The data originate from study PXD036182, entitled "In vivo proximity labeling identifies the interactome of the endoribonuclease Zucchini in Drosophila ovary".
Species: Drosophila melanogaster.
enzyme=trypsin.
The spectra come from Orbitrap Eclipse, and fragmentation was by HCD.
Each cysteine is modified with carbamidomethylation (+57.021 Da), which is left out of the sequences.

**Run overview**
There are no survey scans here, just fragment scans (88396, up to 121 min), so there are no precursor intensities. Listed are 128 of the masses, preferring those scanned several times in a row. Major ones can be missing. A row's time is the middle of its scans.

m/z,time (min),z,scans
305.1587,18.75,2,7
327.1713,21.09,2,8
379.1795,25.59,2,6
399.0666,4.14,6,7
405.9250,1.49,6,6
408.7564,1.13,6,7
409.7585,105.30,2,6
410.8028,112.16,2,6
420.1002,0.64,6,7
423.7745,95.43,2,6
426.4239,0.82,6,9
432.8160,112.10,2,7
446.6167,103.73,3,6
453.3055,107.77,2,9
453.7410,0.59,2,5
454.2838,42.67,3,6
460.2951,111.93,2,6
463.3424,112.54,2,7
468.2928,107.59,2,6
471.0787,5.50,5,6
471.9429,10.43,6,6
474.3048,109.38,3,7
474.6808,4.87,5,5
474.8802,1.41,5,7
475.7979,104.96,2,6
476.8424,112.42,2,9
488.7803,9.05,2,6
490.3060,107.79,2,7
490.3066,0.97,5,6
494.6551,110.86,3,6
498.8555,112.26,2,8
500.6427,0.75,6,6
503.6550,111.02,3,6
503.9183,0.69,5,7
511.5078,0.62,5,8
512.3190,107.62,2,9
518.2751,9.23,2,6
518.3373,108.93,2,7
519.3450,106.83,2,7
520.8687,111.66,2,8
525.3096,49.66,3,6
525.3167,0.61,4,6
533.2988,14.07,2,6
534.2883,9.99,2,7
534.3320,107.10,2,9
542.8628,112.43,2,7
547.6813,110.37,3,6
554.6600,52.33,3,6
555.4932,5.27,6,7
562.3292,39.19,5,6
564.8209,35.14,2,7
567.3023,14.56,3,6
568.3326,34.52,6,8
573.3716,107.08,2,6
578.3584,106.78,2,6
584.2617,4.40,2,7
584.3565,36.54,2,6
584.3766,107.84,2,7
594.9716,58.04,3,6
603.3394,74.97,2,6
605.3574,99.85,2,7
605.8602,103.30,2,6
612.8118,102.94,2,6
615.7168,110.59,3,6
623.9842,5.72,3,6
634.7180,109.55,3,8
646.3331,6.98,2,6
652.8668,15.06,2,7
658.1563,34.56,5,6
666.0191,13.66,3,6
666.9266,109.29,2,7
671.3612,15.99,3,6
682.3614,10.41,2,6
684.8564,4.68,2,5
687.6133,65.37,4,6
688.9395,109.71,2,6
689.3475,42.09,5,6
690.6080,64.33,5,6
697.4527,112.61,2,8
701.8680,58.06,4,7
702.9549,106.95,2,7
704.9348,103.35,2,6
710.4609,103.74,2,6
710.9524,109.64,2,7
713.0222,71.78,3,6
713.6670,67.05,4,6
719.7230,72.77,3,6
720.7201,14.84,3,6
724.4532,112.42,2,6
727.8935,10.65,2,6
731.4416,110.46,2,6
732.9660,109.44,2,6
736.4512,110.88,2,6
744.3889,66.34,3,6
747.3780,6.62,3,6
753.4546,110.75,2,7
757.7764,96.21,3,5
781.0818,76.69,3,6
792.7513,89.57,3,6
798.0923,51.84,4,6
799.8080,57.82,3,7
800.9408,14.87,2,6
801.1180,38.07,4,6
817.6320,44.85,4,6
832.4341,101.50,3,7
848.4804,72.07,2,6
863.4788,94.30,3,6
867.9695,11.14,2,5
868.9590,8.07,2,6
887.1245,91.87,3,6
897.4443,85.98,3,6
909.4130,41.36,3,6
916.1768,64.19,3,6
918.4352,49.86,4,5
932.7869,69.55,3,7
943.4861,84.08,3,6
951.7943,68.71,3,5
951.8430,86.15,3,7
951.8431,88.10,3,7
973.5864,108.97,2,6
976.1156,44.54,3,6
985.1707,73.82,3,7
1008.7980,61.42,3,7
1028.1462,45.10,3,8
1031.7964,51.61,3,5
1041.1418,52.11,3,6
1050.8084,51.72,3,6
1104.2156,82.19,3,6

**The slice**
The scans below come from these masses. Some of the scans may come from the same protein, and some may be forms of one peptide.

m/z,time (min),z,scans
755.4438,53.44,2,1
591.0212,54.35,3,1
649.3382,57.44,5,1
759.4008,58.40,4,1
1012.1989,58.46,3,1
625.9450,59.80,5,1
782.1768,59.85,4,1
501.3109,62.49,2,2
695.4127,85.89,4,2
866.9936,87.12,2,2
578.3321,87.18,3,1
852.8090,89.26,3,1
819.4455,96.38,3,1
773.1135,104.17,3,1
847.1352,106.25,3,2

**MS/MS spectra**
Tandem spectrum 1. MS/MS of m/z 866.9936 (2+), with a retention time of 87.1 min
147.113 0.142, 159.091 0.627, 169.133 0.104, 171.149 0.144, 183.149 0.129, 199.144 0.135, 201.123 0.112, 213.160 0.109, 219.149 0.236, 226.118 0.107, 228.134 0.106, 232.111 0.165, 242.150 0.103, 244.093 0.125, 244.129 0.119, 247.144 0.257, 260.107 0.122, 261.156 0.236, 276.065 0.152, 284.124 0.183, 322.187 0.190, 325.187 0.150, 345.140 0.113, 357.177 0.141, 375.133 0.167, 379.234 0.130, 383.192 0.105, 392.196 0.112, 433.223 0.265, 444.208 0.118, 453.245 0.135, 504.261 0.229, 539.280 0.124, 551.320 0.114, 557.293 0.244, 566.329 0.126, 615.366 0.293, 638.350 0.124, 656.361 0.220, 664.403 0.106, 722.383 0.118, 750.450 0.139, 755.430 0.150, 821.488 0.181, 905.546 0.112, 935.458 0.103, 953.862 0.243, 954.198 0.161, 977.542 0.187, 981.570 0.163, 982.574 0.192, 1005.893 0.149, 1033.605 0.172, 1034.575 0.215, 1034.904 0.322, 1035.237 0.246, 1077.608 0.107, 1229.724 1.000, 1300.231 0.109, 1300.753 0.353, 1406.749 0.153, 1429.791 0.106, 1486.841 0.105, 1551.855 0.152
Best match: FVWAPVQQLLAAYVK 99%
From: Uncharacterized protein (Dmel\CG4554, Q9W246)
Explained peaks:
147.113 0.142 = y1, 159.091 0.627 = imm W, 169.133 0.104 = ?, 171.149 0.144 = ?, 183.149 0.129 = ?, 199.144 0.135 = ?, 201.123 0.112 = ?, 213.160 0.109 = ?, 219.149 0.236 = a2, 226.118 0.107 = ?, 228.134 0.106 = ?, 232.111 0.165 = ?, 242.150 0.103 = ?, 244.093 0.125 = ?, 244.129 0.119 = ?, 247.144 0.257 = b2, 260.107 0.122 = ?, 261.156 0.236 = ?, 276.065 0.152 = ?, 284.124 0.183 = ?, 322.187 0.190 = ?, 325.187 0.150 = internal PVQ, 345.140 0.113 = ?, 357.177 0.141 = ?, 375.133 0.167 = ?, 379.234 0.130 = ?, 383.192 0.105 = ?, 392.196 0.112 = ?, 433.223 0.265 = b3, 444.208 0.118 = ?, 453.245 0.135 = internal PVQQ, 504.261 0.229 = b4, 539.280 0.124 = ?, 551.320 0.114 = y5, 557.293 0.244 = ?, 566.329 0.126 = internal PVQQL, 615.366 0.293 = y11²⁺, 638.350 0.124 = ?, 656.361 0.220 = ?, 664.403 0.106 = y6, 722.383 0.118 = ?, 750.450 0.139 = ?, 755.430 0.150 = ?, 821.488 0.181 = ?, 905.546 0.112 = y8, 935.458 0.103 = ?, 953.862 0.243 = ?, 954.198 0.161 = ?, 977.542 0.187 = ?, 981.570 0.163 = ?, 982.574 0.192 = ?, 1005.893 0.149 = ?, 1033.605 0.172 = y9, 1034.575 0.215 = ?, 1034.904 0.322 = ?, 1035.237 0.246 = ?, 1077.608 0.107 = ?, 1229.724 1.000 = y11, 1300.231 0.109 = ?, 1300.753 0.353 = y12, 1406.749 0.153 = ?, 1429.791 0.106 = ?, 1486.841 0.105 = y13, 1551.855 0.152 = ?

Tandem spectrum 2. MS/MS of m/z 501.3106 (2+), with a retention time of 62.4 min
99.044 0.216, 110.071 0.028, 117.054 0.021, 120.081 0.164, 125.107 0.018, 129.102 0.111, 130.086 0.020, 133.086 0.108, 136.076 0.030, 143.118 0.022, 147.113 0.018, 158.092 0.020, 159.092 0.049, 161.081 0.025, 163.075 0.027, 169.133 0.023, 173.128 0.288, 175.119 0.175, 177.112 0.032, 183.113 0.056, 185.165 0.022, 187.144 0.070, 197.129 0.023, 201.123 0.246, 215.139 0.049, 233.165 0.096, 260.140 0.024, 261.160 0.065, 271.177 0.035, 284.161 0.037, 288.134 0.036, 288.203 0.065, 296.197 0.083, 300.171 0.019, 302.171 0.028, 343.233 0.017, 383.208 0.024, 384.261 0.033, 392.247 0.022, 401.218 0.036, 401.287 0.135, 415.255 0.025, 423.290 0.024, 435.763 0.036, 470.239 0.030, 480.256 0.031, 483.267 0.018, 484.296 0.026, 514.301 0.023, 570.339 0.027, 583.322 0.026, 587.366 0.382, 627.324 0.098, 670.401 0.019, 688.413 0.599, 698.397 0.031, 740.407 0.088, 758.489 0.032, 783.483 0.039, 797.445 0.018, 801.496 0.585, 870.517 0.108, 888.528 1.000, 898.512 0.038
Best match: ISLTWLIR 99%
From: Uncharacterized protein (Dmel\CG4554, Q9W246)
Explained peaks:
99.044 0.216 = ?, 110.071 0.028 = ?, 117.054 0.021 = ?, 120.081 0.164 = ?, 125.107 0.018 = ?, 129.102 0.111 = ?, 130.086 0.020 = ?, 133.086 0.108 = ?, 136.076 0.030 = ?, 143.118 0.022 = ?, 147.113 0.018 = ?, 158.092 0.020 = y1-NH3, 159.092 0.049 = imm W, 161.081 0.025 = ?, 163.075 0.027 = ?, 169.133 0.023 = ?, 173.128 0.288 = a2, 175.119 0.175 = y1, 177.112 0.032 = ?, 183.113 0.056 = b2-H2O, 185.165 0.022 = ?, 187.144 0.070 = internal LT-CO, 197.129 0.023 = internal LT-H2O, 201.123 0.246 = b2, 215.139 0.049 = internal LT, 233.165 0.096 = ?, 260.140 0.024 = internal TW-CO, 261.160 0.065 = ?, 271.177 0.035 = y2-NH3, 284.161 0.037 = internal SLT-H2O, 288.134 0.036 = internal TW, 288.203 0.065 = y2, 296.197 0.083 = b3-H2O, 300.171 0.019 = internal WL, 302.171 0.028 = internal SLT, 343.233 0.017 = ?, 383.208 0.024 = internal LTW-H2O, 384.261 0.033 = y3-NH3, 392.247 0.022 = y6-H2O²⁺, 401.218 0.036 = internal LTW, 401.287 0.135 = y3, 415.255 0.025 = b4, 423.290 0.024 = ?, 435.763 0.036 = y7-H2O²⁺, 470.239 0.030 = ?, 480.256 0.031 = ?, 483.267 0.018 = ?, 484.296 0.026 = ?, 514.301 0.023 = internal LTWL, 570.339 0.027 = y4-NH3, 583.322 0.026 = b5-H2O, 587.366 0.382 = y4, 627.324 0.098 = ?, 670.401 0.019 = y5-H2O, 688.413 0.599 = y5, 698.397 0.031 = ?, 740.407 0.088 = ?, 758.489 0.032 = ?, 783.483 0.039 = y6-H2O, 797.445 0.018 = ?, 801.496 0.585 = y6, 870.517 0.108 = y7-H2O, 888.528 1.000 = y7, 898.512 0.038 = ?

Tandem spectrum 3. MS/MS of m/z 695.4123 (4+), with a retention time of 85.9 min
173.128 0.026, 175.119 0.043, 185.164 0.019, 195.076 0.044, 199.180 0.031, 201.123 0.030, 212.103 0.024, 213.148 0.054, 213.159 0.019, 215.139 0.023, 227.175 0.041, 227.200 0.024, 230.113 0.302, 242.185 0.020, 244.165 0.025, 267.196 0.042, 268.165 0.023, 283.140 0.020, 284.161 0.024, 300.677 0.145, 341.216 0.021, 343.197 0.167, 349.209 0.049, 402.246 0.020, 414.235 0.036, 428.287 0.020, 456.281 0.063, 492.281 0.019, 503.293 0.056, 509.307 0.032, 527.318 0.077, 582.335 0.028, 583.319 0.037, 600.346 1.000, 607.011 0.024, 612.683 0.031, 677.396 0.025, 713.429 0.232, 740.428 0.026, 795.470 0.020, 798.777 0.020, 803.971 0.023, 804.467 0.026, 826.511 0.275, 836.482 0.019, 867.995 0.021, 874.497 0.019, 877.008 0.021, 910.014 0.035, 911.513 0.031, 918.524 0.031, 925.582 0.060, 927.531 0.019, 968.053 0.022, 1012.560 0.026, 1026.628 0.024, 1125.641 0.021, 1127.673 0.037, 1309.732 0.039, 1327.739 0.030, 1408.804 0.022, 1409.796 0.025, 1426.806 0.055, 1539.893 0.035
Best match: TQLLAPNAAKKVMATITTVLLPTLNR 99%
From: Uncharacterized protein (Dmel\CG4554, Q9W246)
Explained peaks:
173.128 0.026 = internal TV-CO, 175.119 0.043 = y1, 185.164 0.019 = internal VL-CO, 195.076 0.044 = ?, 199.180 0.031 = internal LL-CO, 201.123 0.030 = internal TV, 212.103 0.024 = b2-H2O, 213.148 0.054 = ?, 213.159 0.019 = internal VL, 215.139 0.023 = internal TI, 227.175 0.041 = internal LL, 227.200 0.024 = ?, 230.113 0.302 = b2, 242.185 0.020 = ?, 244.165 0.025 = ?, 267.196 0.042 = ?, 268.165 0.023 = ?, 283.140 0.020 = internal APN, 284.161 0.024 = ?, 300.677 0.145 = y5²⁺, 341.216 0.021 = ?, 343.197 0.167 = b3, 349.209 0.049 = ?, 402.246 0.020 = y3, 414.235 0.036 = ?, 428.287 0.020 = a4, 456.281 0.063 = b4, 492.281 0.019 = ?, 503.293 0.056 = y4, 509.307 0.032 = b5-H2O, 527.318 0.077 = b5, 582.335 0.028 = y5-H2O, 583.319 0.037 = y5-NH3, 600.346 1.000 = y5, 607.011 0.024 = ?, 612.683 0.031 = ?, 677.396 0.025 = ?, 713.429 0.232 = y6, 740.428 0.026 = ?, 795.470 0.020 = ?, 798.777 0.020 = ?, 803.971 0.023 = ?, 804.467 0.026 = ?, 826.511 0.275 = y7, 836.482 0.019 = ?, 867.995 0.021 = b17-H2O²⁺, 874.497 0.019 = ?, 877.008 0.021 = b17²⁺, 910.014 0.035 = ?, 911.513 0.031 = ?, 918.524 0.031 = b18-H2O²⁺, 925.582 0.060 = y8, 927.531 0.019 = b18²⁺, 968.053 0.022 = b19-H2O²⁺, 1012.560 0.026 = ?, 1026.628 0.024 = y9, 1125.641 0.021 = ?, 1127.673 0.037 = y10, 1309.732 0.039 = ?, 1327.739 0.030 = ?, 1408.804 0.022 = ?, 1409.796 0.025 = ?, 1426.806 0.055 = ?, 1539.893 0.035 = ?

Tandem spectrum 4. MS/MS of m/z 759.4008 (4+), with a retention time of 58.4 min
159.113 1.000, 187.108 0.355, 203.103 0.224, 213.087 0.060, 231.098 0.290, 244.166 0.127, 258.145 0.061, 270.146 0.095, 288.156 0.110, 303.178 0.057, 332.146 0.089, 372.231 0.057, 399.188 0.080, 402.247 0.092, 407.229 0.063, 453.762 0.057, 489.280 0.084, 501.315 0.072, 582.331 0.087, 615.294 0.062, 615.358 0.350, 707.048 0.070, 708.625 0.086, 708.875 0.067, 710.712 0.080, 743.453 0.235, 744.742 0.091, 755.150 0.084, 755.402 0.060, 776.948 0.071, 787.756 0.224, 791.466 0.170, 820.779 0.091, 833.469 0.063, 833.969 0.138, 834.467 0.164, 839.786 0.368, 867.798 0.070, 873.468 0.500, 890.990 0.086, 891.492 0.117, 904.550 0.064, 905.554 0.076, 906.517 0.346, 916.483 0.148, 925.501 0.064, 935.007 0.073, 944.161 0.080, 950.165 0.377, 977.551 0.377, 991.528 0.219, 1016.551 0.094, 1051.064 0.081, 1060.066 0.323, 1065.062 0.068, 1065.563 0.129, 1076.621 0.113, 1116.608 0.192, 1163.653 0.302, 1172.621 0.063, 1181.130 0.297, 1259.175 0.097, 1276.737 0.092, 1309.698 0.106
Best match: SVTETGVELSNEERNLLSVAYKNVVGAR 99%
From: 14-3-3 protein zeta (14-3-3zeta, P29310)
Explained peaks:
159.113 1.000 = a2, 187.108 0.355 = b2, 203.103 0.224 = internal TE-CO, 213.087 0.060 = internal TE-H2O, 231.098 0.290 = internal TE, 244.166 0.127 = ?, 258.145 0.061 = internal TGV, 270.146 0.095 = b3-H2O, 288.156 0.110 = b3, 303.178 0.057 = y3, 332.146 0.089 = internal TET, 372.231 0.057 = y7²⁺, 399.188 0.080 = b4-H2O, 402.247 0.092 = y4, 407.229 0.063 = ?, 453.762 0.057 = y8²⁺, 489.280 0.084 = y9²⁺, 501.315 0.072 = y5, 582.331 0.087 = y11²⁺, 615.294 0.062 = ?, 615.358 0.350 = y6, 707.048 0.070 = y19³⁺, 708.625 0.086 = ?, 708.875 0.067 = ?, 710.712 0.080 = ?, 743.453 0.235 = y7, 744.742 0.091 = y20³⁺, 755.150 0.084 = precursor-NH3⁴⁺, 755.402 0.060 = precursor-NH3⁴⁺ M+1, 776.948 0.071 = ?, 787.756 0.224 = y21³⁺, 791.466 0.170 = ?, 820.779 0.091 = y22³⁺, 833.469 0.063 = ?, 833.969 0.138 = ?, 834.467 0.164 = ?, 839.786 0.368 = y23³⁺, 867.798 0.070 = ?, 873.468 0.500 = y24³⁺, 890.990 0.086 = ?, 891.492 0.117 = ?, 904.550 0.064 = ?, 905.554 0.076 = ?, 906.517 0.346 = y8, 916.483 0.148 = y25³⁺, 925.501 0.064 = ?, 935.007 0.073 = ?, 944.161 0.080 = ?, 950.165 0.377 = y26³⁺, 977.551 0.377 = y9, 991.528 0.219 = ?, 1016.551 0.094 = y18²⁺, 1051.064 0.081 = y19-H2O²⁺, 1060.066 0.323 = y19²⁺, 1065.062 0.068 = ?, 1065.563 0.129 = ?, 1076.621 0.113 = y10, 1116.608 0.192 = y20²⁺, 1163.653 0.302 = y11, 1172.621 0.063 = y21-NH3²⁺, 1181.130 0.297 = y21²⁺, 1259.175 0.097 = y23²⁺, 1276.737 0.092 = y12, 1309.698 0.106 = y24²⁺

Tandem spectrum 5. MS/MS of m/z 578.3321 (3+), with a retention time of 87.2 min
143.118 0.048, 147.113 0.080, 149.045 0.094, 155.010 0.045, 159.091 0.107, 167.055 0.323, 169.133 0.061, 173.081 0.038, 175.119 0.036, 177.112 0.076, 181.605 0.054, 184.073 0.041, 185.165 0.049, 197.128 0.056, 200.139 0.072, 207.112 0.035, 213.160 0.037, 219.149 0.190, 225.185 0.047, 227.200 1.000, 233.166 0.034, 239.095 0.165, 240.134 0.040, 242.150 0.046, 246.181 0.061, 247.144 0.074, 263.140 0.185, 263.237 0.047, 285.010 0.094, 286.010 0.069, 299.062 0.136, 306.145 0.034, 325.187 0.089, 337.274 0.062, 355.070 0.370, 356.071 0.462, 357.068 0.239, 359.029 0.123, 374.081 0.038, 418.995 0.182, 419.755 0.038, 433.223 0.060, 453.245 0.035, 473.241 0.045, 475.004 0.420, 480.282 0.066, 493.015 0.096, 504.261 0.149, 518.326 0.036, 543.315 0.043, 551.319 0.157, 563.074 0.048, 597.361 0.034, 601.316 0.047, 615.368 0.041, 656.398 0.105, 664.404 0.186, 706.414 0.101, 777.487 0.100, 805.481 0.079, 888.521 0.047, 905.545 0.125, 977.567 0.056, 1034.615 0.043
The same neutral mass as scan 1, in a different charge state and at about the same time. The peaks in common include that scan's b2, b3, b4, y1, y5, y6, y8 and y11²⁺.
Best match: FVWAPVQQLLAAYVK 99%
From: Uncharacterized protein (Dmel\CG4554, Q9W246)
Explained peaks:
143.118 0.048 = ?, 147.113 0.080 = y1, 149.045 0.094 = ?, 155.010 0.045 = ?, 159.091 0.107 = imm W, 167.055 0.323 = ?, 169.133 0.061 = ?, 173.081 0.038 = ?, 175.119 0.036 = ?, 177.112 0.076 = ?, 181.605 0.054 = ?, 184.073 0.041 = ?, 185.165 0.049 = ?, 197.128 0.056 = ?, 200.139 0.072 = ?, 207.112 0.035 = ?, 213.160 0.037 = ?, 219.149 0.190 = a2, 225.185 0.047 = ?, 227.200 1.000 = ?, 233.166 0.034 = ?, 239.095 0.165 = ?, 240.134 0.040 = ?, 242.150 0.046 = ?, 246.181 0.061 = y2, 247.144 0.074 = b2, 263.140 0.185 = ?, 263.237 0.047 = ?, 285.010 0.094 = ?, 286.010 0.069 = ?, 299.062 0.136 = ?, 306.145 0.034 = internal AAY, 325.187 0.089 = internal PVQ, 337.274 0.062 = ?, 355.070 0.370 = ?, 356.071 0.462 = ?, 357.068 0.239 = ?, 359.029 0.123 = ?, 374.081 0.038 = ?, 418.995 0.182 = ?, 419.755 0.038 = ?, 433.223 0.060 = b3, 453.245 0.035 = internal PVQQ, 473.241 0.045 = ?, 475.004 0.420 = ?, 480.282 0.066 = y4, 493.015 0.096 = ?, 504.261 0.149 = b4, 518.326 0.036 = ?, 543.315 0.043 = ?, 551.319 0.157 = y5, 563.074 0.048 = ?, 597.361 0.034 = ?, 601.316 0.047 = b5, 615.368 0.041 = y11²⁺, 656.398 0.105 = ?, 664.404 0.186 = y6, 706.414 0.101 = ?, 777.487 0.100 = y7, 805.481 0.079 = ?, 888.521 0.047 = y8-NH3, 905.545 0.125 = y8, 977.567 0.056 = ?, 1034.615 0.043 = ?
Probably co-isolated: SKDVLLVTAVADFILK, 3+, precursor 578.01. Ions: 543.315 b5, 656.398 b6, 706.414 y6, 805.481 y7, 977.567 y9

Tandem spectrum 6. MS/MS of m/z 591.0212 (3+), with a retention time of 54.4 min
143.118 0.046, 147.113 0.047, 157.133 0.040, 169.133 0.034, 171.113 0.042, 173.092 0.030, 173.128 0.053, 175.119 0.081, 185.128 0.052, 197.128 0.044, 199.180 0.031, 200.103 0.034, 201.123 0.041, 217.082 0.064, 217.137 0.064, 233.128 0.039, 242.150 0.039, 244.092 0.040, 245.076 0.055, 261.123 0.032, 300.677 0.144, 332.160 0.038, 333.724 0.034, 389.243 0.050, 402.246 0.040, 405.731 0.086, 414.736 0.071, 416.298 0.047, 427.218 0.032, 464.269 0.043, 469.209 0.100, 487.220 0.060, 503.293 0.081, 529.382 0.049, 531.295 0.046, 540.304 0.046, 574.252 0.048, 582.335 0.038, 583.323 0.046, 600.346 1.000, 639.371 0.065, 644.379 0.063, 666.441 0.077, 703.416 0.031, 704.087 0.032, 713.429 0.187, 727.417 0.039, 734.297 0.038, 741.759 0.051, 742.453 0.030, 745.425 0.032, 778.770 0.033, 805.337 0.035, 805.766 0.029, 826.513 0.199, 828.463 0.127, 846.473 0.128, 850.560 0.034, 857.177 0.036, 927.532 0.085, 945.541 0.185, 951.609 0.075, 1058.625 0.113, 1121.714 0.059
Compared with scan 3, this peptide measures about 1007.58 Da lighter. The peaks in common include that scan's y1, y3, y4, y5, y5²⁺, y6 and y7.
Best match: KVMATITTVLLPTLNR 99%
From: Uncharacterized protein (Dmel\CG4554, Q9W246)
Explained peaks:
143.118 0.046 = ?, 147.113 0.047 = ?, 157.133 0.040 = ?, 169.133 0.034 = ?, 171.113 0.042 = ?, 173.092 0.030 = internal AT, 173.128 0.053 = internal TV-CO, 175.119 0.081 = y1, 185.128 0.052 = ?, 197.128 0.044 = ?, 199.180 0.031 = ?, 200.103 0.034 = ?, 201.123 0.041 = internal TV, 217.082 0.064 = ?, 217.137 0.064 = ?, 233.128 0.039 = ?, 242.150 0.039 = ?, 244.092 0.040 = ?, 245.076 0.055 = ?, 261.123 0.032 = ?, 300.677 0.144 = y5²⁺, 332.160 0.038 = ?, 333.724 0.034 = ?, 389.243 0.050 = ?, 402.246 0.040 = y3, 405.731 0.086 = ?, 414.736 0.071 = b8-H2O²⁺, 416.298 0.047 = ?, 427.218 0.032 = ?, 464.269 0.043 = b9-H2O²⁺, 469.209 0.100 = ?, 487.220 0.060 = ?, 503.293 0.081 = y4, 529.382 0.049 = ?, 531.295 0.046 = b5, 540.304 0.046 = ?, 574.252 0.048 = ?, 582.335 0.038 = y5-H2O, 583.323 0.046 = y5-NH3, 600.346 1.000 = y5, 639.371 0.065 = ?, 644.379 0.063 = b6, 666.441 0.077 = ?, 703.416 0.031 = ?, 704.087 0.032 = ?, 713.429 0.187 = y6, 727.417 0.039 = b7-H2O, 734.297 0.038 = ?, 741.759 0.051 = ?, 742.453 0.030 = ?, 745.425 0.032 = b7, 778.770 0.033 = ?, 805.337 0.035 = ?, 805.766 0.029 = ?, 826.513 0.199 = y7, 828.463 0.127 = b8-H2O, 846.473 0.128 = b8, 850.560 0.034 = ?, 857.177 0.036 = ?, 927.532 0.085 = b9-H2O, 945.541 0.185 = b9, 951.609 0.075 = ?, 1058.625 0.113 = b10, 1121.714 0.059 = ?

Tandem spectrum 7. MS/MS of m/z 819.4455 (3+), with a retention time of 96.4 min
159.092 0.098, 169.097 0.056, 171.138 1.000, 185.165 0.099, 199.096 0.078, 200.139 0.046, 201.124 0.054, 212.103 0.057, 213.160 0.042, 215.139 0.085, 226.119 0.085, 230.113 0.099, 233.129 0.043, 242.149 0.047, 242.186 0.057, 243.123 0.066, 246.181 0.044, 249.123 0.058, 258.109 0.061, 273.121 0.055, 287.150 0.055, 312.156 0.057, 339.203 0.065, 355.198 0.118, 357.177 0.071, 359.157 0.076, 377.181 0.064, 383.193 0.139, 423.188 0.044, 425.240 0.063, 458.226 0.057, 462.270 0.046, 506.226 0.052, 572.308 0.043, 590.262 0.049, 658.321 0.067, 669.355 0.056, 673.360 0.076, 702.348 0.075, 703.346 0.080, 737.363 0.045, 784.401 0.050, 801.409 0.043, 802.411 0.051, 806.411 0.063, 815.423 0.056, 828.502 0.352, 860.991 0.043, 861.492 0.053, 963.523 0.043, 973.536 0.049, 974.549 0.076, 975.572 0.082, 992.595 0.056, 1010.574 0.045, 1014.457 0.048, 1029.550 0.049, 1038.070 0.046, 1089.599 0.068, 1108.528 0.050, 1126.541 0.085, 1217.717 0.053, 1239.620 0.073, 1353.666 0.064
Best match: (-17.03)-QSAIQFMHSIINKFPQLMLVK 90%
From: Uncharacterized protein (Dmel\CG4554, Q9W246)
Explained peaks:
159.092 0.098 = ?, 169.097 0.056 = ?, 171.138 1.000 = ?, 185.165 0.099 = ?, 199.096 0.078 = ?, 200.139 0.046 = ?, 201.124 0.054 = ?, 212.103 0.057 = ?, 213.160 0.042 = ?, 215.139 0.085 = ?, 226.119 0.085 = ?, 230.113 0.099 = ?, 233.129 0.043 = ?, 242.149 0.047 = ?, 242.186 0.057 = ?, 243.123 0.066 = ?, 246.181 0.044 = y2, 249.123 0.058 = ?, 258.109 0.061 = ?, 273.121 0.055 = ?, 287.150 0.055 = ?, 312.156 0.057 = ?, 339.203 0.065 = internal PQL, 355.198 0.118 = a4, 357.177 0.071 = ?, 359.157 0.076 = ?, 377.181 0.064 = ?, 383.193 0.139 = b4, 423.188 0.044 = ?, 425.240 0.063 = ?, 458.226 0.057 = ?, 462.270 0.046 = ?, 506.226 0.052 = ?, 572.308 0.043 = ?, 590.262 0.049 = ?, 658.321 0.067 = b6, 669.355 0.056 = ?, 673.360 0.076 = ?, 702.348 0.075 = ?, 703.346 0.080 = ?, 737.363 0.045 = ?, 784.401 0.050 = ?, 801.409 0.043 = ?, 802.411 0.051 = ?, 806.411 0.063 = b14-NH3²⁺, 815.423 0.056 = ?, 828.502 0.352 = y7, 860.991 0.043 = ?, 861.492 0.053 = ?, 963.523 0.043 = ?, 973.536 0.049 = y16²⁺, 974.549 0.076 = ?, 975.572 0.082 = y8, 992.595 0.056 = ?, 1010.574 0.045 = ?, 1014.457 0.048 = ?, 1029.550 0.049 = ?, 1038.070 0.046 = ?, 1089.599 0.068 = ?, 1108.528 0.050 = b10-H2O, 1126.541 0.085 = b10, 1217.717 0.053 = y10, 1239.620 0.073 = b11, 1353.666 0.064 = b12

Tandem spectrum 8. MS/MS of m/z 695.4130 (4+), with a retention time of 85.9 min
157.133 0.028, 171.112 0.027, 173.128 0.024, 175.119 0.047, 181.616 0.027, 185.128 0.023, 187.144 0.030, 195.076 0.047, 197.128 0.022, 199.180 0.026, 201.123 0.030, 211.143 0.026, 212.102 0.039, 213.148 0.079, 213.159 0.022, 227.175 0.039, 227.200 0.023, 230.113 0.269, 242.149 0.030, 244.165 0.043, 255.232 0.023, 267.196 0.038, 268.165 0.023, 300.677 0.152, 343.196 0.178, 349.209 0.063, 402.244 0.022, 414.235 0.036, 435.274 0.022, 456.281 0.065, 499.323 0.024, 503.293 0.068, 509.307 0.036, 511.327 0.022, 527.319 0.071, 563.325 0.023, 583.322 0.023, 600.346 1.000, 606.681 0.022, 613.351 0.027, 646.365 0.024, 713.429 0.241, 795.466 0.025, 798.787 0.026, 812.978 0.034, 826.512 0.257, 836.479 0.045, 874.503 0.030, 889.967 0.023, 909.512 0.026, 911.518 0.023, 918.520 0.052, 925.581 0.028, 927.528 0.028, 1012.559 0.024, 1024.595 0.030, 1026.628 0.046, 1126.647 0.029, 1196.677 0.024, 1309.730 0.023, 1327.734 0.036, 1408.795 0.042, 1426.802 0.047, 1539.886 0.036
The same precursor as scan 3 and at about the same time. Shared peaks include that scan's y3, y4, y5, y5²⁺, y6, y7, y8 and y9.
Best match: TQLLAPNAAKKVMATITTVLLPTLNR 90%
From: Uncharacterized protein (Dmel\CG4554, Q9W246)
Explained peaks:
157.133 0.028 = internal LA-CO, 171.112 0.027 = ?, 173.128 0.024 = internal TV-CO, 175.119 0.047 = y1, 181.616 0.027 = ?, 185.128 0.023 = internal LA, 187.144 0.030 = ?, 195.076 0.047 = ?, 197.128 0.022 = ?, 199.180 0.026 = internal LL-CO, 201.123 0.030 = internal TV, 211.143 0.026 = internal LP, 212.102 0.039 = b2-H2O, 213.148 0.079 = ?, 213.159 0.022 = internal VL, 227.175 0.039 = internal LL, 227.200 0.023 = ?, 230.113 0.269 = b2, 242.149 0.030 = internal QL, 244.165 0.043 = ?, 255.232 0.023 = ?, 267.196 0.038 = ?, 268.165 0.023 = ?, 300.677 0.152 = y5²⁺, 343.196 0.178 = b3, 349.209 0.063 = ?, 402.244 0.022 = y3, 414.235 0.036 = ?, 435.274 0.022 = ?, 456.281 0.065 = b4, 499.323 0.024 = a5, 503.293 0.068 = y4, 509.307 0.036 = b5-H2O, 511.327 0.022 = ?, 527.319 0.071 = b5, 563.325 0.023 = ?, 583.322 0.023 = y5-NH3, 600.346 1.000 = y5, 606.681 0.022 = ?, 613.351 0.027 = ?, 646.365 0.024 = ?, 713.429 0.241 = y6, 795.466 0.025 = ?, 798.787 0.026 = ?, 812.978 0.034 = y15-H2O²⁺, 826.512 0.257 = y7, 836.479 0.045 = ?, 874.503 0.030 = ?, 889.967 0.023 = ?, 909.512 0.026 = ?, 911.518 0.023 = ?, 918.520 0.052 = b18-H2O²⁺, 925.581 0.028 = y8, 927.528 0.028 = b18²⁺, 1012.559 0.024 = ?, 1024.595 0.030 = b20-H2O²⁺, 1026.628 0.046 = y9, 1126.647 0.029 = ?, 1196.677 0.024 = ?, 1309.730 0.023 = ?, 1327.734 0.036 = ?, 1408.795 0.042 = ?, 1426.802 0.047 = ?, 1539.886 0.036 = ?

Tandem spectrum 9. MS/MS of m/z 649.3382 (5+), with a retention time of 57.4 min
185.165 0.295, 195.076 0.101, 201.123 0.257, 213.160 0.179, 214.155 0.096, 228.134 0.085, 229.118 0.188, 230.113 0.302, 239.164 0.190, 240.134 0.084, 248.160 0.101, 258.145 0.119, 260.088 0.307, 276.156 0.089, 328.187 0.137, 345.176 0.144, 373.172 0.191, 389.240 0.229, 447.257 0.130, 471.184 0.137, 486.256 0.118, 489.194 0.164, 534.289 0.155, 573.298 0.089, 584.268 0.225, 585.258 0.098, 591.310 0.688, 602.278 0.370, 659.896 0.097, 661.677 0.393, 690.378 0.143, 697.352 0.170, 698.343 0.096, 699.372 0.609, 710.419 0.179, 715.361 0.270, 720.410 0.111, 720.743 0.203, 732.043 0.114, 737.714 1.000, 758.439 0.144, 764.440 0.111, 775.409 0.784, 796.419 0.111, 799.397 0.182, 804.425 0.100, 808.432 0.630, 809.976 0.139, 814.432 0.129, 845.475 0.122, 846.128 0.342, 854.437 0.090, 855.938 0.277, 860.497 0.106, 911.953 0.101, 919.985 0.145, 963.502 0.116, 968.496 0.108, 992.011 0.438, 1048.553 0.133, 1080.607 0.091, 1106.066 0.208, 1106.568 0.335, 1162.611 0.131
Best match: no reliable match
Part of the spectrum fits: QILNKYLVEKSDLLVRYTIFNVGSGAATK, 5+, precursor 648.97. Ions: 248.160 y2, 447.257 y5, 534.289 y6, 591.310 y7, 690.378 y8, 804.425 y9

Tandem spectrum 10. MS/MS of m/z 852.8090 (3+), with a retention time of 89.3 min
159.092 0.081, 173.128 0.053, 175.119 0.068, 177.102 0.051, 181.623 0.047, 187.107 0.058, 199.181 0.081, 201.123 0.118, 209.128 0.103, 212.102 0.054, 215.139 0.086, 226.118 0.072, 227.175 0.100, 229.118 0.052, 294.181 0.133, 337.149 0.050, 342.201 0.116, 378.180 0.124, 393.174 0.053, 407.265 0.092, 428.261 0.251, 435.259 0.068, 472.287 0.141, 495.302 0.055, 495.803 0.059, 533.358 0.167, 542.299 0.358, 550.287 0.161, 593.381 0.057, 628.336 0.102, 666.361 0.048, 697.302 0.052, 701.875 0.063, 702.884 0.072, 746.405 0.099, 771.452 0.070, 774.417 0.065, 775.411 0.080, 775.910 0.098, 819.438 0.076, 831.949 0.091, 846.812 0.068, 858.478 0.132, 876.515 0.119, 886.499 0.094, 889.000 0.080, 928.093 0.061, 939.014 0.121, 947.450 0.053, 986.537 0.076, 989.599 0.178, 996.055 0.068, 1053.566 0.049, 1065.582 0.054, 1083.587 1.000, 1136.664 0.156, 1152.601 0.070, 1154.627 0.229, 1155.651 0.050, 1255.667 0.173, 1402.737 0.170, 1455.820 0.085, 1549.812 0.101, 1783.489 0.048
Best match: QPLLDLTLLFFTAPQSSQKPGVR 99%
From: Uncharacterized protein (Dmel\CG4554, Q9W246)
Explained peaks:
159.092 0.081 = ?, 173.128 0.053 = ?, 175.119 0.068 = y1, 177.102 0.051 = ?, 181.623 0.047 = ?, 187.107 0.058 = ?, 199.181 0.081 = internal LL-CO, 201.123 0.118 = internal LD-CO, 209.128 0.103 = ?, 212.102 0.054 = ?, 215.139 0.086 = internal LT, 226.118 0.072 = b2, 227.175 0.100 = internal LL, 229.118 0.052 = internal LD, 294.181 0.133 = ?, 337.149 0.050 = ?, 342.201 0.116 = internal LLD, 378.180 0.124 = ?, 393.174 0.053 = ?, 407.265 0.092 = ?, 428.261 0.251 = y4, 435.259 0.068 = b4-NH3, 472.287 0.141 = ?, 495.302 0.055 = ?, 495.803 0.059 = ?, 533.358 0.167 = ?, 542.299 0.358 = y10²⁺, 550.287 0.161 = b5-NH3, 593.381 0.057 = ?, 628.336 0.102 = y12²⁺, 666.361 0.048 = ?, 697.302 0.052 = ?, 701.875 0.063 = y13²⁺, 702.884 0.072 = ?, 746.405 0.099 = ?, 771.452 0.070 = y7, 774.417 0.065 = ?, 775.411 0.080 = y14²⁺, 775.910 0.098 = y14²⁺ M+1, 819.438 0.076 = ?, 831.949 0.091 = y15²⁺, 846.812 0.068 = precursor-H2O³⁺, 858.478 0.132 = y8, 876.515 0.119 = b8-H2O, 886.499 0.094 = ?, 889.000 0.080 = ?, 928.093 0.061 = ?, 939.014 0.121 = y17²⁺, 947.450 0.053 = ?, 986.537 0.076 = y9, 989.599 0.178 = b9-H2O, 996.055 0.068 = ?, 1053.566 0.049 = ?, 1065.582 0.054 = y10-H2O, 1083.587 1.000 = y10, 1136.664 0.156 = b10-H2O, 1152.601 0.070 = ?, 1154.627 0.229 = y11, 1155.651 0.050 = ?, 1255.667 0.173 = y12, 1402.737 0.170 = y13, 1455.820 0.085 = b13-H2O, 1549.812 0.101 = y14, 1783.489 0.048 = ?

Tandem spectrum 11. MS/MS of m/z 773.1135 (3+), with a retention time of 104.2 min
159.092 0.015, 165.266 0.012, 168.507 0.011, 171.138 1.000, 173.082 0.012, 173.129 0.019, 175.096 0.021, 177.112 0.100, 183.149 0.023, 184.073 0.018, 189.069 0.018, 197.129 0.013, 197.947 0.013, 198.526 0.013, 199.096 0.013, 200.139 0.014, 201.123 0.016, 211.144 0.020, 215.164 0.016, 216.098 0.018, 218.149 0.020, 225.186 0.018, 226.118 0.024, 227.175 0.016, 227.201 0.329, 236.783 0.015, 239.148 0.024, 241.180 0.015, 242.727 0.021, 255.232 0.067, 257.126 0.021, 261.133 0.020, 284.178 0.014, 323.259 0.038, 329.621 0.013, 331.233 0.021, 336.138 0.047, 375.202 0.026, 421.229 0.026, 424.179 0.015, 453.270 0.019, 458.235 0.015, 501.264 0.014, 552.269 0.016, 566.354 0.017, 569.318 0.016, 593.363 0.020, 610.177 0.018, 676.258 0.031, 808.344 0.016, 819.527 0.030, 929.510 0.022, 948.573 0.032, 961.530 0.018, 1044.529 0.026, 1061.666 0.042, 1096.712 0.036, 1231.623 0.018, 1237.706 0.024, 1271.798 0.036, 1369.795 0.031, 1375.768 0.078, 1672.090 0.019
Best match: LSTATNLSQQPLLELLYVLAK with an M+2 precursor 90%
From: Uncharacterized protein (Dmel\CG4554, Q9W246)
Explained peaks:
159.092 0.015 = ?, 165.266 0.012 = ?, 168.507 0.011 = ?, 171.138 1.000 = ?, 173.082 0.012 = ?, 173.129 0.019 = a2, 175.096 0.021 = ?, 177.112 0.100 = ?, 183.149 0.023 = ?, 184.073 0.018 = ?, 189.069 0.018 = ?, 197.129 0.013 = ?, 197.947 0.013 = ?, 198.526 0.013 = ?, 199.096 0.013 = ?, 200.139 0.014 = y2-H2O, 201.123 0.016 = b2, 211.144 0.020 = ?, 215.164 0.016 = ?, 216.098 0.018 = ?, 218.149 0.020 = y2, 225.186 0.018 = ?, 226.118 0.024 = ?, 227.175 0.016 = ?, 227.201 0.329 = ?, 236.783 0.015 = ?, 239.148 0.024 = ?, 241.180 0.015 = ?, 242.727 0.021 = ?, 255.232 0.067 = ?, 257.126 0.021 = ?, 261.133 0.020 = ?, 284.178 0.014 = ?, 323.259 0.038 = ?, 329.621 0.013 = ?, 331.233 0.021 = y3, 336.138 0.047 = ?, 375.202 0.026 = ?, 421.229 0.026 = ?, 424.179 0.015 = ?, 453.270 0.019 = ?, 458.235 0.015 = ?, 501.264 0.014 = ?, 552.269 0.016 = ?, 566.354 0.017 = ?, 569.318 0.016 = ?, 593.363 0.020 = y5, 610.177 0.018 = ?, 676.258 0.031 = ?, 808.344 0.016 = ?, 819.527 0.030 = y7, 929.510 0.022 = ?, 948.573 0.032 = y8, 961.530 0.018 = ?, 1044.529 0.026 = b10, 1061.666 0.042 = y9, 1096.712 0.036 = ?, 1231.623 0.018 = ?, 1237.706 0.024 = ?, 1271.798 0.036 = y11, 1369.795 0.031 = ?, 1375.768 0.078 = ?, 1672.090 0.019 = ?

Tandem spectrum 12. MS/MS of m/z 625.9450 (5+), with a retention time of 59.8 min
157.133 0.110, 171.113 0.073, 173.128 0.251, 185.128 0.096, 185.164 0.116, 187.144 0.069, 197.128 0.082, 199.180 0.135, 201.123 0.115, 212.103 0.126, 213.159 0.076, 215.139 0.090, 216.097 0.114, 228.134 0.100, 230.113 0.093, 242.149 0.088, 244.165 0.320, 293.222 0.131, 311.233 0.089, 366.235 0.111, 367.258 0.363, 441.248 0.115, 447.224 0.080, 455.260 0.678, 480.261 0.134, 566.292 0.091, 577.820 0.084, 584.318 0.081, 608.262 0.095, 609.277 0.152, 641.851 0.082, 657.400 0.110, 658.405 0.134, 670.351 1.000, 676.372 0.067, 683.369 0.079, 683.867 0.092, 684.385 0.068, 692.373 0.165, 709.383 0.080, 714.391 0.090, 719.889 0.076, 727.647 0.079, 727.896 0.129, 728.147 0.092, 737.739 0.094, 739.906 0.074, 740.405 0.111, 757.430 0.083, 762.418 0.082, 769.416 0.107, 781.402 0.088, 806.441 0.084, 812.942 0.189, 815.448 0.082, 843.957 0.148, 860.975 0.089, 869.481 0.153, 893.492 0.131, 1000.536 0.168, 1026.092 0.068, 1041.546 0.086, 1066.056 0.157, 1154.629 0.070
Best match: TQNAHTKFILQTLQLKLACFVSQPNPK 99%
From: Uncharacterized protein (Dmel\CG4554, Q9W246)
Explained peaks:
157.133 0.110 = internal LA-CO, 171.113 0.073 = ?, 173.128 0.251 = ?, 185.128 0.096 = internal LA, 185.164 0.116 = ?, 187.144 0.069 = internal TL-CO, 197.128 0.082 = internal TL-H2O, 199.180 0.135 = ?, 201.123 0.115 = ?, 212.103 0.126 = b2-H2O, 213.159 0.076 = ?, 215.139 0.090 = internal TL, 216.097 0.114 = internal SQ, 228.134 0.100 = y4²⁺, 230.113 0.093 = b2, 242.149 0.088 = internal LQ, 244.165 0.320 = y2, 293.222 0.131 = ?, 311.233 0.089 = ?, 366.235 0.111 = ?, 367.258 0.363 = ?, 441.248 0.115 = ?, 447.224 0.080 = ?, 455.260 0.678 = y4, 480.261 0.134 = ?, 566.292 0.091 = y5-NH3, 577.820 0.084 = b10²⁺, 584.318 0.081 = ?, 608.262 0.095 = ?, 609.277 0.152 = ?, 641.851 0.082 = b11²⁺, 657.400 0.110 = ?, 658.405 0.134 = ?, 670.351 1.000 = y6, 676.372 0.067 = ?, 683.369 0.079 = b12-H2O²⁺, 683.867 0.092 = b12-H2O²⁺ M+1, 684.385 0.068 = ?, 692.373 0.165 = b12²⁺, 709.383 0.080 = ?, 714.391 0.090 = ?, 719.889 0.076 = ?, 727.647 0.079 = ?, 727.896 0.129 = ?, 728.147 0.092 = ?, 737.739 0.094 = ?, 739.906 0.074 = b13-H2O²⁺, 740.405 0.111 = b13-NH3²⁺, 757.430 0.083 = ?, 762.418 0.082 = ?, 769.416 0.107 = y7, 781.402 0.088 = ?, 806.441 0.084 = y14-H2O²⁺, 812.942 0.189 = b14²⁺, 815.448 0.082 = y14²⁺, 843.957 0.148 = ?, 860.975 0.089 = b15-NH3²⁺, 869.481 0.153 = b15²⁺, 893.492 0.131 = ?, 1000.536 0.168 = ?, 1026.092 0.068 = ?, 1041.546 0.086 = b9, 1066.056 0.157 = ?, 1154.629 0.070 = b10

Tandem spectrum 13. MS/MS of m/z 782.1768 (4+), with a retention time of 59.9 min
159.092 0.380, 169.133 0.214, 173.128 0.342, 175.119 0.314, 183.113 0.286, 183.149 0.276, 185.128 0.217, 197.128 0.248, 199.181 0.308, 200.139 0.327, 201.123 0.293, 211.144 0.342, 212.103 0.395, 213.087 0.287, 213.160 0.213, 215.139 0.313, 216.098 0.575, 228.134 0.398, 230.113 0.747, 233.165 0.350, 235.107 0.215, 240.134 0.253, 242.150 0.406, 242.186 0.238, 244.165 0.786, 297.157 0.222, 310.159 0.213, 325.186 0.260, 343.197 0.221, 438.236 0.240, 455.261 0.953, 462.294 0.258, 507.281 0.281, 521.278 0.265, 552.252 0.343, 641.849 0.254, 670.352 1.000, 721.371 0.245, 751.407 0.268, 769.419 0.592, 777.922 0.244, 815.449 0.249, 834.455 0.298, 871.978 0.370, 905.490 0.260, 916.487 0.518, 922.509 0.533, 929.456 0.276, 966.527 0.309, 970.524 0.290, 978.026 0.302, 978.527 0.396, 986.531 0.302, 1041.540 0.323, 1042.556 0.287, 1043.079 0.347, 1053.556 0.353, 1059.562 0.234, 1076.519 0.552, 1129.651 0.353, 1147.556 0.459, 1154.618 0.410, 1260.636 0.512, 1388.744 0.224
Same neutral mass as scan 12, in a different charge state and at about the same time. Recurring here: scan 12's b9, b11²⁺, y2, y4, y4²⁺, y6, y7 and y14²⁺.
Best match: TQNAHTKFILQTLQLKLACFVSQPNPK 99%
From: Uncharacterized protein (Dmel\CG4554, Q9W246)
Explained peaks:
159.092 0.380 = ?, 169.133 0.214 = ?, 173.128 0.342 = ?, 175.119 0.314 = ?, 183.113 0.286 = ?, 183.149 0.276 = ?, 185.128 0.217 = internal LA, 197.128 0.248 = internal TL-H2O, 199.181 0.308 = ?, 200.139 0.327 = ?, 201.123 0.293 = ?, 211.144 0.342 = ?, 212.103 0.395 = b2-H2O, 213.087 0.287 = b2-NH3, 213.160 0.213 = ?, 215.139 0.313 = internal TL, 216.098 0.575 = internal SQ, 228.134 0.398 = y4²⁺, 230.113 0.747 = b2, 233.165 0.350 = ?, 235.107 0.215 = ?, 240.134 0.253 = ?, 242.150 0.406 = internal LQ, 242.186 0.238 = internal LK, 244.165 0.786 = y2, 297.157 0.222 = ?, 310.159 0.213 = b8³⁺, 325.186 0.260 = internal LQT-H2O, 343.197 0.221 = internal LQT, 438.236 0.240 = y4-NH3, 455.261 0.953 = y4, 462.294 0.258 = ?, 507.281 0.281 = ?, 521.278 0.265 = b9²⁺, 552.252 0.343 = b5, 641.849 0.254 = b11²⁺, 670.352 1.000 = y6, 721.371 0.245 = ?, 751.407 0.268 = y13²⁺, 769.419 0.592 = y7, 777.922 0.244 = precursor-NH3⁴⁺, 815.449 0.249 = y14²⁺, 834.455 0.298 = ?, 871.978 0.370 = y15²⁺, 905.490 0.260 = ?, 916.487 0.518 = y8, 922.509 0.533 = y16²⁺, 929.456 0.276 = ?, 966.527 0.309 = ?, 970.524 0.290 = ?, 978.026 0.302 = y17-NH3²⁺, 978.527 0.396 = y17-NH3²⁺ M+1, 986.531 0.302 = y17²⁺, 1041.540 0.323 = b9, 1042.556 0.287 = ?, 1043.079 0.347 = y18²⁺, 1053.556 0.353 = ?, 1059.562 0.234 = ?, 1076.519 0.552 = y9, 1129.651 0.353 = ?, 1147.556 0.459 = y10, 1154.618 0.410 = ?, 1260.636 0.512 = y11, 1388.744 0.224 = y12

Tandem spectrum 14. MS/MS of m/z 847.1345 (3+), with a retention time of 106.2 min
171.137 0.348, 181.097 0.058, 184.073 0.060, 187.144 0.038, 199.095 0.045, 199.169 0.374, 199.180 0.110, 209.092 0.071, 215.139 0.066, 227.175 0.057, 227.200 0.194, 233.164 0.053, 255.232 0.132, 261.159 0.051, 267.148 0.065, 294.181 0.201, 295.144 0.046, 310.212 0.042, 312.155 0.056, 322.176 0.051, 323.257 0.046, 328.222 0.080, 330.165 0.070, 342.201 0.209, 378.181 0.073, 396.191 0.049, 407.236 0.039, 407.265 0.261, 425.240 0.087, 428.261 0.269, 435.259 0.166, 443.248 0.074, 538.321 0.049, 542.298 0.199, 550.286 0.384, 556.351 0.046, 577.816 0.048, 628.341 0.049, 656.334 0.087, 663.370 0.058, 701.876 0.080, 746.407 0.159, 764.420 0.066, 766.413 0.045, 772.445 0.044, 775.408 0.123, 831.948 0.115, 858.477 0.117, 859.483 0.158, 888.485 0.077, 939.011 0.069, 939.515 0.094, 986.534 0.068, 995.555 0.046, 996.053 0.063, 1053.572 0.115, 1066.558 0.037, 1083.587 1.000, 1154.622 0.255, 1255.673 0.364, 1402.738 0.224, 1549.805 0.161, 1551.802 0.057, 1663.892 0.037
Compared with scan 10, the neutral mass is about 17.02 Da lighter. Recurring here: scan 10's y12, y12²⁺, y13, y13²⁺, y14, y14²⁺, y15²⁺ and y17²⁺. Moved by the same mass: that scan's b2 to 209.092.
Best match: (-17.03)-QPLLDLTLLFFTAPQSSQKPGVR 99%
From: Uncharacterized protein (Dmel\CG4554, Q9W246)
Explained peaks:
171.137 0.348 = ?, 181.097 0.058 = a2, 184.073 0.060 = ?, 187.144 0.038 = internal LT-CO, 199.095 0.045 = ?, 199.169 0.374 = ?, 199.180 0.110 = internal LL-CO, 209.092 0.071 = b2, 215.139 0.066 = internal LT, 227.175 0.057 = internal LL, 227.200 0.194 = ?, 233.164 0.053 = internal LF-CO, 255.232 0.132 = ?, 261.159 0.051 = internal LF, 267.148 0.065 = internal FF-CO, 294.181 0.201 = a3, 295.144 0.046 = internal FF, 310.212 0.042 = internal LTL-H2O, 312.155 0.056 = internal DLT-H2O, 322.176 0.051 = b3, 323.257 0.046 = ?, 328.222 0.080 = internal LTL, 330.165 0.070 = internal DLT, 342.201 0.209 = internal LLD, 378.181 0.073 = internal FFT-H2O, 396.191 0.049 = internal FFT, 407.236 0.039 = ?, 407.265 0.261 = a4, 425.240 0.087 = ?, 428.261 0.269 = y4, 435.259 0.166 = b4, 443.248 0.074 = internal LDLT, 538.321 0.049 = ?, 542.298 0.199 = y10²⁺, 550.286 0.384 = b5, 556.351 0.046 = y5, 577.816 0.048 = y11²⁺, 628.341 0.049 = y12²⁺, 656.334 0.087 = internal PQSSQK, 663.370 0.058 = b6, 701.876 0.080 = y13²⁺, 746.407 0.159 = b7-H2O, 764.420 0.066 = b7, 766.413 0.045 = ?, 772.445 0.044 = ?, 775.408 0.123 = y14²⁺, 831.948 0.115 = y15²⁺, 858.477 0.117 = y8, 859.483 0.158 = b8-H2O, 888.485 0.077 = y16²⁺, 939.011 0.069 = y17²⁺, 939.515 0.094 = y17²⁺ M+1, 986.534 0.068 = y9, 995.555 0.046 = y18²⁺, 996.053 0.063 = y18²⁺ M+1, 1053.572 0.115 = ?, 1066.558 0.037 = y10-NH3, 1083.587 1.000 = y10, 1154.622 0.255 = y11, 1255.673 0.364 = y12, 1402.738 0.224 = y13, 1549.805 0.161 = y14, 1551.802 0.057 = ?, 1663.892 0.037 = b15-H2O

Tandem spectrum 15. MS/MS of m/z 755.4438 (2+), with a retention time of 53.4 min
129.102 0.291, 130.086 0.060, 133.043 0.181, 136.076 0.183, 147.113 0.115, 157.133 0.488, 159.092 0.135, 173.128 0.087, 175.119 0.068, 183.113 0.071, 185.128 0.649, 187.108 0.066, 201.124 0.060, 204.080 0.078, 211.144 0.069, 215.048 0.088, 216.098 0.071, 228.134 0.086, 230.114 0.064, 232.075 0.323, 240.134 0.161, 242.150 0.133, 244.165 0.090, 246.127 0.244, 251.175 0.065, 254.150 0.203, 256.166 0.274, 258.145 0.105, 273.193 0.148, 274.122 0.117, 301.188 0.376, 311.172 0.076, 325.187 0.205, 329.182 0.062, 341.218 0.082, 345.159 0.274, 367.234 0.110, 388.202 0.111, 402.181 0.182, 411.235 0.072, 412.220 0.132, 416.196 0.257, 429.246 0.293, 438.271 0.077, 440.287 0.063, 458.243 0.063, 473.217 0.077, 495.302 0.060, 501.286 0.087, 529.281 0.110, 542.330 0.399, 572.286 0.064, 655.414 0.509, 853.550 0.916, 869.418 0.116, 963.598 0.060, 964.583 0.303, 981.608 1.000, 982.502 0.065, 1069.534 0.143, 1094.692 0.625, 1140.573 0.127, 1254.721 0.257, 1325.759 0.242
Best match: ALACLQVVLLQGPK 99%
From: Uncharacterized protein (Dmel\CG4554, Q9W246)
Explained peaks:
129.102 0.291 = y1-H2O, 130.086 0.060 = y1-NH3, 133.043 0.181 = imm C(cam), 136.076 0.183 = ?, 147.113 0.115 = y1, 157.133 0.488 = a2, 159.092 0.135 = ?, 173.128 0.087 = ?, 175.119 0.068 = ?, 183.113 0.071 = ?, 185.128 0.649 = b2, 187.108 0.066 = ?, 201.124 0.060 = ?, 204.080 0.078 = internal AC-CO, 211.144 0.069 = ?, 215.048 0.088 = ?, 216.098 0.071 = ?, 228.134 0.086 = internal QV, 230.114 0.064 = ?, 232.075 0.323 = internal AC, 240.134 0.161 = ?, 242.150 0.133 = internal LQ, 244.165 0.090 = y2, 246.127 0.244 = internal CL-CO, 251.175 0.065 = ?, 254.150 0.203 = ?, 256.166 0.274 = b3, 258.145 0.105 = ?, 273.193 0.148 = ?, 274.122 0.117 = internal CL, 301.188 0.376 = y3, 311.172 0.076 = ?, 325.187 0.205 = ?, 329.182 0.062 = ?, 341.218 0.082 = internal LQV, 345.159 0.274 = internal LAC, 367.234 0.110 = ?, 388.202 0.111 = a4, 402.181 0.182 = internal CLQ, 411.235 0.072 = y4-H2O, 412.220 0.132 = y4-NH3, 416.196 0.257 = b4, 429.246 0.293 = y4, 438.271 0.077 = ?, 440.287 0.063 = internal LQVV, 458.243 0.063 = internal LACL, 473.217 0.077 = internal ACLQ, 495.302 0.060 = ?, 501.286 0.087 = a5, 529.281 0.110 = b5, 542.330 0.399 = y5, 572.286 0.064 = ?, 655.414 0.509 = y6, 853.550 0.916 = y8, 869.418 0.116 = ?, 963.598 0.060 = ?, 964.583 0.303 = y9-NH3, 981.608 1.000 = y9, 982.502 0.065 = ?, 1069.534 0.143 = ?, 1094.692 0.625 = y10, 1140.573 0.127 = ?, 1254.721 0.257 = y11, 1325.759 0.242 = y12

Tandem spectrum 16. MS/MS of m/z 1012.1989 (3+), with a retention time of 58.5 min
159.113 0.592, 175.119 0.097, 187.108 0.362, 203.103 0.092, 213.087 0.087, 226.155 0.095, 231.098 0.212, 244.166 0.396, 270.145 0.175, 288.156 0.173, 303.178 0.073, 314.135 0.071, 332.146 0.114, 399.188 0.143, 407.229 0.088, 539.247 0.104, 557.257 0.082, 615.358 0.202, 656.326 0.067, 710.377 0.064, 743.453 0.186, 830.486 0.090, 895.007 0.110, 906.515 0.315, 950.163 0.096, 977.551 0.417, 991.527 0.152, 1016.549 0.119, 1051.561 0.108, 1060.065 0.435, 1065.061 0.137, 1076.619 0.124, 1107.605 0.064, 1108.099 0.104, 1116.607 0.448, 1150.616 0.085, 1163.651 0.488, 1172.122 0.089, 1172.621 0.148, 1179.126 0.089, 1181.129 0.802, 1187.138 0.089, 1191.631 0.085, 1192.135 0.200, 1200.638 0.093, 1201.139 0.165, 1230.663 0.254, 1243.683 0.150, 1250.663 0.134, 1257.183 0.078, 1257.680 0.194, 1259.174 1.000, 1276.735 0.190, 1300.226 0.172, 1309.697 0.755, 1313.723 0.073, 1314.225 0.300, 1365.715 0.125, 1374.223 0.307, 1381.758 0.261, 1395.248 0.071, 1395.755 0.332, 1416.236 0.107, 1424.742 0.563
Same neutral mass as scan 4, in a different charge state and at about the same time. Recurring here: that scan's y12, y18²⁺, y19²⁺, y20²⁺, y21²⁺, y23²⁺, y24²⁺ and y26³⁺.
Best match: SVTETGVELSNEERNLLSVAYKNVVGAR 99%
From: 14-3-3 protein zeta (14-3-3zeta, P29310)
Explained peaks:
159.113 0.592 = a2, 175.119 0.097 = y1, 187.108 0.362 = b2, 203.103 0.092 = internal TE-CO, 213.087 0.087 = internal TE-H2O, 226.155 0.095 = ?, 231.098 0.212 = internal TE, 244.166 0.396 = ?, 270.145 0.175 = b3-H2O, 288.156 0.173 = b3, 303.178 0.073 = y3, 314.135 0.071 = internal TET-H2O, 332.146 0.114 = internal TET, 399.188 0.143 = b4-H2O, 407.229 0.088 = ?, 539.247 0.104 = ?, 557.257 0.082 = b6-H2O, 615.358 0.202 = y6, 656.326 0.067 = b7-H2O, 710.377 0.064 = ?, 743.453 0.186 = y7, 830.486 0.090 = y15²⁺, 895.007 0.110 = y16²⁺, 906.515 0.315 = y8, 950.163 0.096 = y26³⁺, 977.551 0.417 = y9, 991.527 0.152 = ?, 1016.549 0.119 = y18²⁺, 1051.561 0.108 = y19-NH3²⁺, 1060.065 0.435 = y19²⁺, 1065.061 0.137 = ?, 1076.619 0.124 = y10, 1107.605 0.064 = y20-H2O²⁺, 1108.099 0.104 = y20-NH3²⁺, 1116.607 0.448 = y20²⁺, 1150.616 0.085 = ?, 1163.651 0.488 = y11, 1172.122 0.089 = y21-H2O²⁺, 1172.621 0.148 = y21-NH3²⁺, 1179.126 0.089 = ?, 1181.129 0.802 = y21²⁺, 1187.138 0.089 = ?, 1191.631 0.085 = ?, 1192.135 0.200 = ?, 1200.638 0.093 = ?, 1201.139 0.165 = ?, 1230.663 0.254 = y22²⁺, 1243.683 0.150 = ?, 1250.663 0.134 = y23-NH3²⁺, 1257.183 0.078 = ?, 1257.680 0.194 = ?, 1259.174 1.000 = y23²⁺, 1276.735 0.190 = y12, 1300.226 0.172 = ?, 1309.697 0.755 = y24²⁺, 1313.723 0.073 = ?, 1314.225 0.300 = ?, 1365.715 0.125 = y25-NH3²⁺, 1374.223 0.307 = y25²⁺, 1381.758 0.261 = ?, 1395.248 0.071 = ?, 1395.755 0.332 = ?, 1416.236 0.107 = y26-NH3²⁺, 1424.742 0.563 = y26²⁺

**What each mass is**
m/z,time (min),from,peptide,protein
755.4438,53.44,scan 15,ALACLQVVLLQGPK,Uncharacterized protein (Q9W246)
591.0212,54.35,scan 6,KVMATITTVLLPTLNR,Uncharacterized protein (Q9W246)
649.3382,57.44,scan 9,unknown,-
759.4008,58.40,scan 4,SVTETGVELSNEERNLLSVAYKNVVGAR,14-3-3zeta
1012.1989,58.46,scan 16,SVTETGVELSNEERNLLSVAYKNVVGAR,14-3-3zeta
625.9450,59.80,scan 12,TQNAHTKFILQTLQLKLACFVSQPNPK,Uncharacterized protein (Q9W246)
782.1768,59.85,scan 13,TQNAHTKFILQTLQLKLACFVSQPNPK,Uncharacterized protein (Q9W246)
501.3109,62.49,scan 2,ISLTWLIR,Uncharacterized protein (Q9W246)
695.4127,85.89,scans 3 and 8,TQLLAPNAAKKVMATITTVLLPTLNR,Uncharacterized protein (Q9W246)
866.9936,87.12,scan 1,FVWAPVQQLLAAYVK,Uncharacterized protein (Q9W246)
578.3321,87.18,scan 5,FVWAPVQQLLAAYVK,Uncharacterized protein (Q9W246)
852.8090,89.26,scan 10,QPLLDLTLLFFTAPQSSQKPGVR,Uncharacterized protein (Q9W246)
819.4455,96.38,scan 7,(-17.03)-QSAIQFMHSIINKFPQLMLVK,Uncharacterized protein (Q9W246)
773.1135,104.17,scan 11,LSTATNLSQQPLLELLYVLAK with an M+2 precursor,Uncharacterized protein (Q9W246)
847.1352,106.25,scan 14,(-17.03)-QPLLDLTLLFFTAPQSSQKPGVR,Uncharacterized protein (Q9W246)

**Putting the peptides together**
- Scans 1, 2, 3, 5, 6, 7, 8, 10, 11, 12, 13, 14 and 15: 9 peptides of Uncharacterized protein (Dmel\CG4554, Q9W246). These scans cover residues 99-119, 557-570, 674-688, 832-858, 1678-1703, 2227-2247, 2289-2311 and 2563-2570 of its 2733 residues.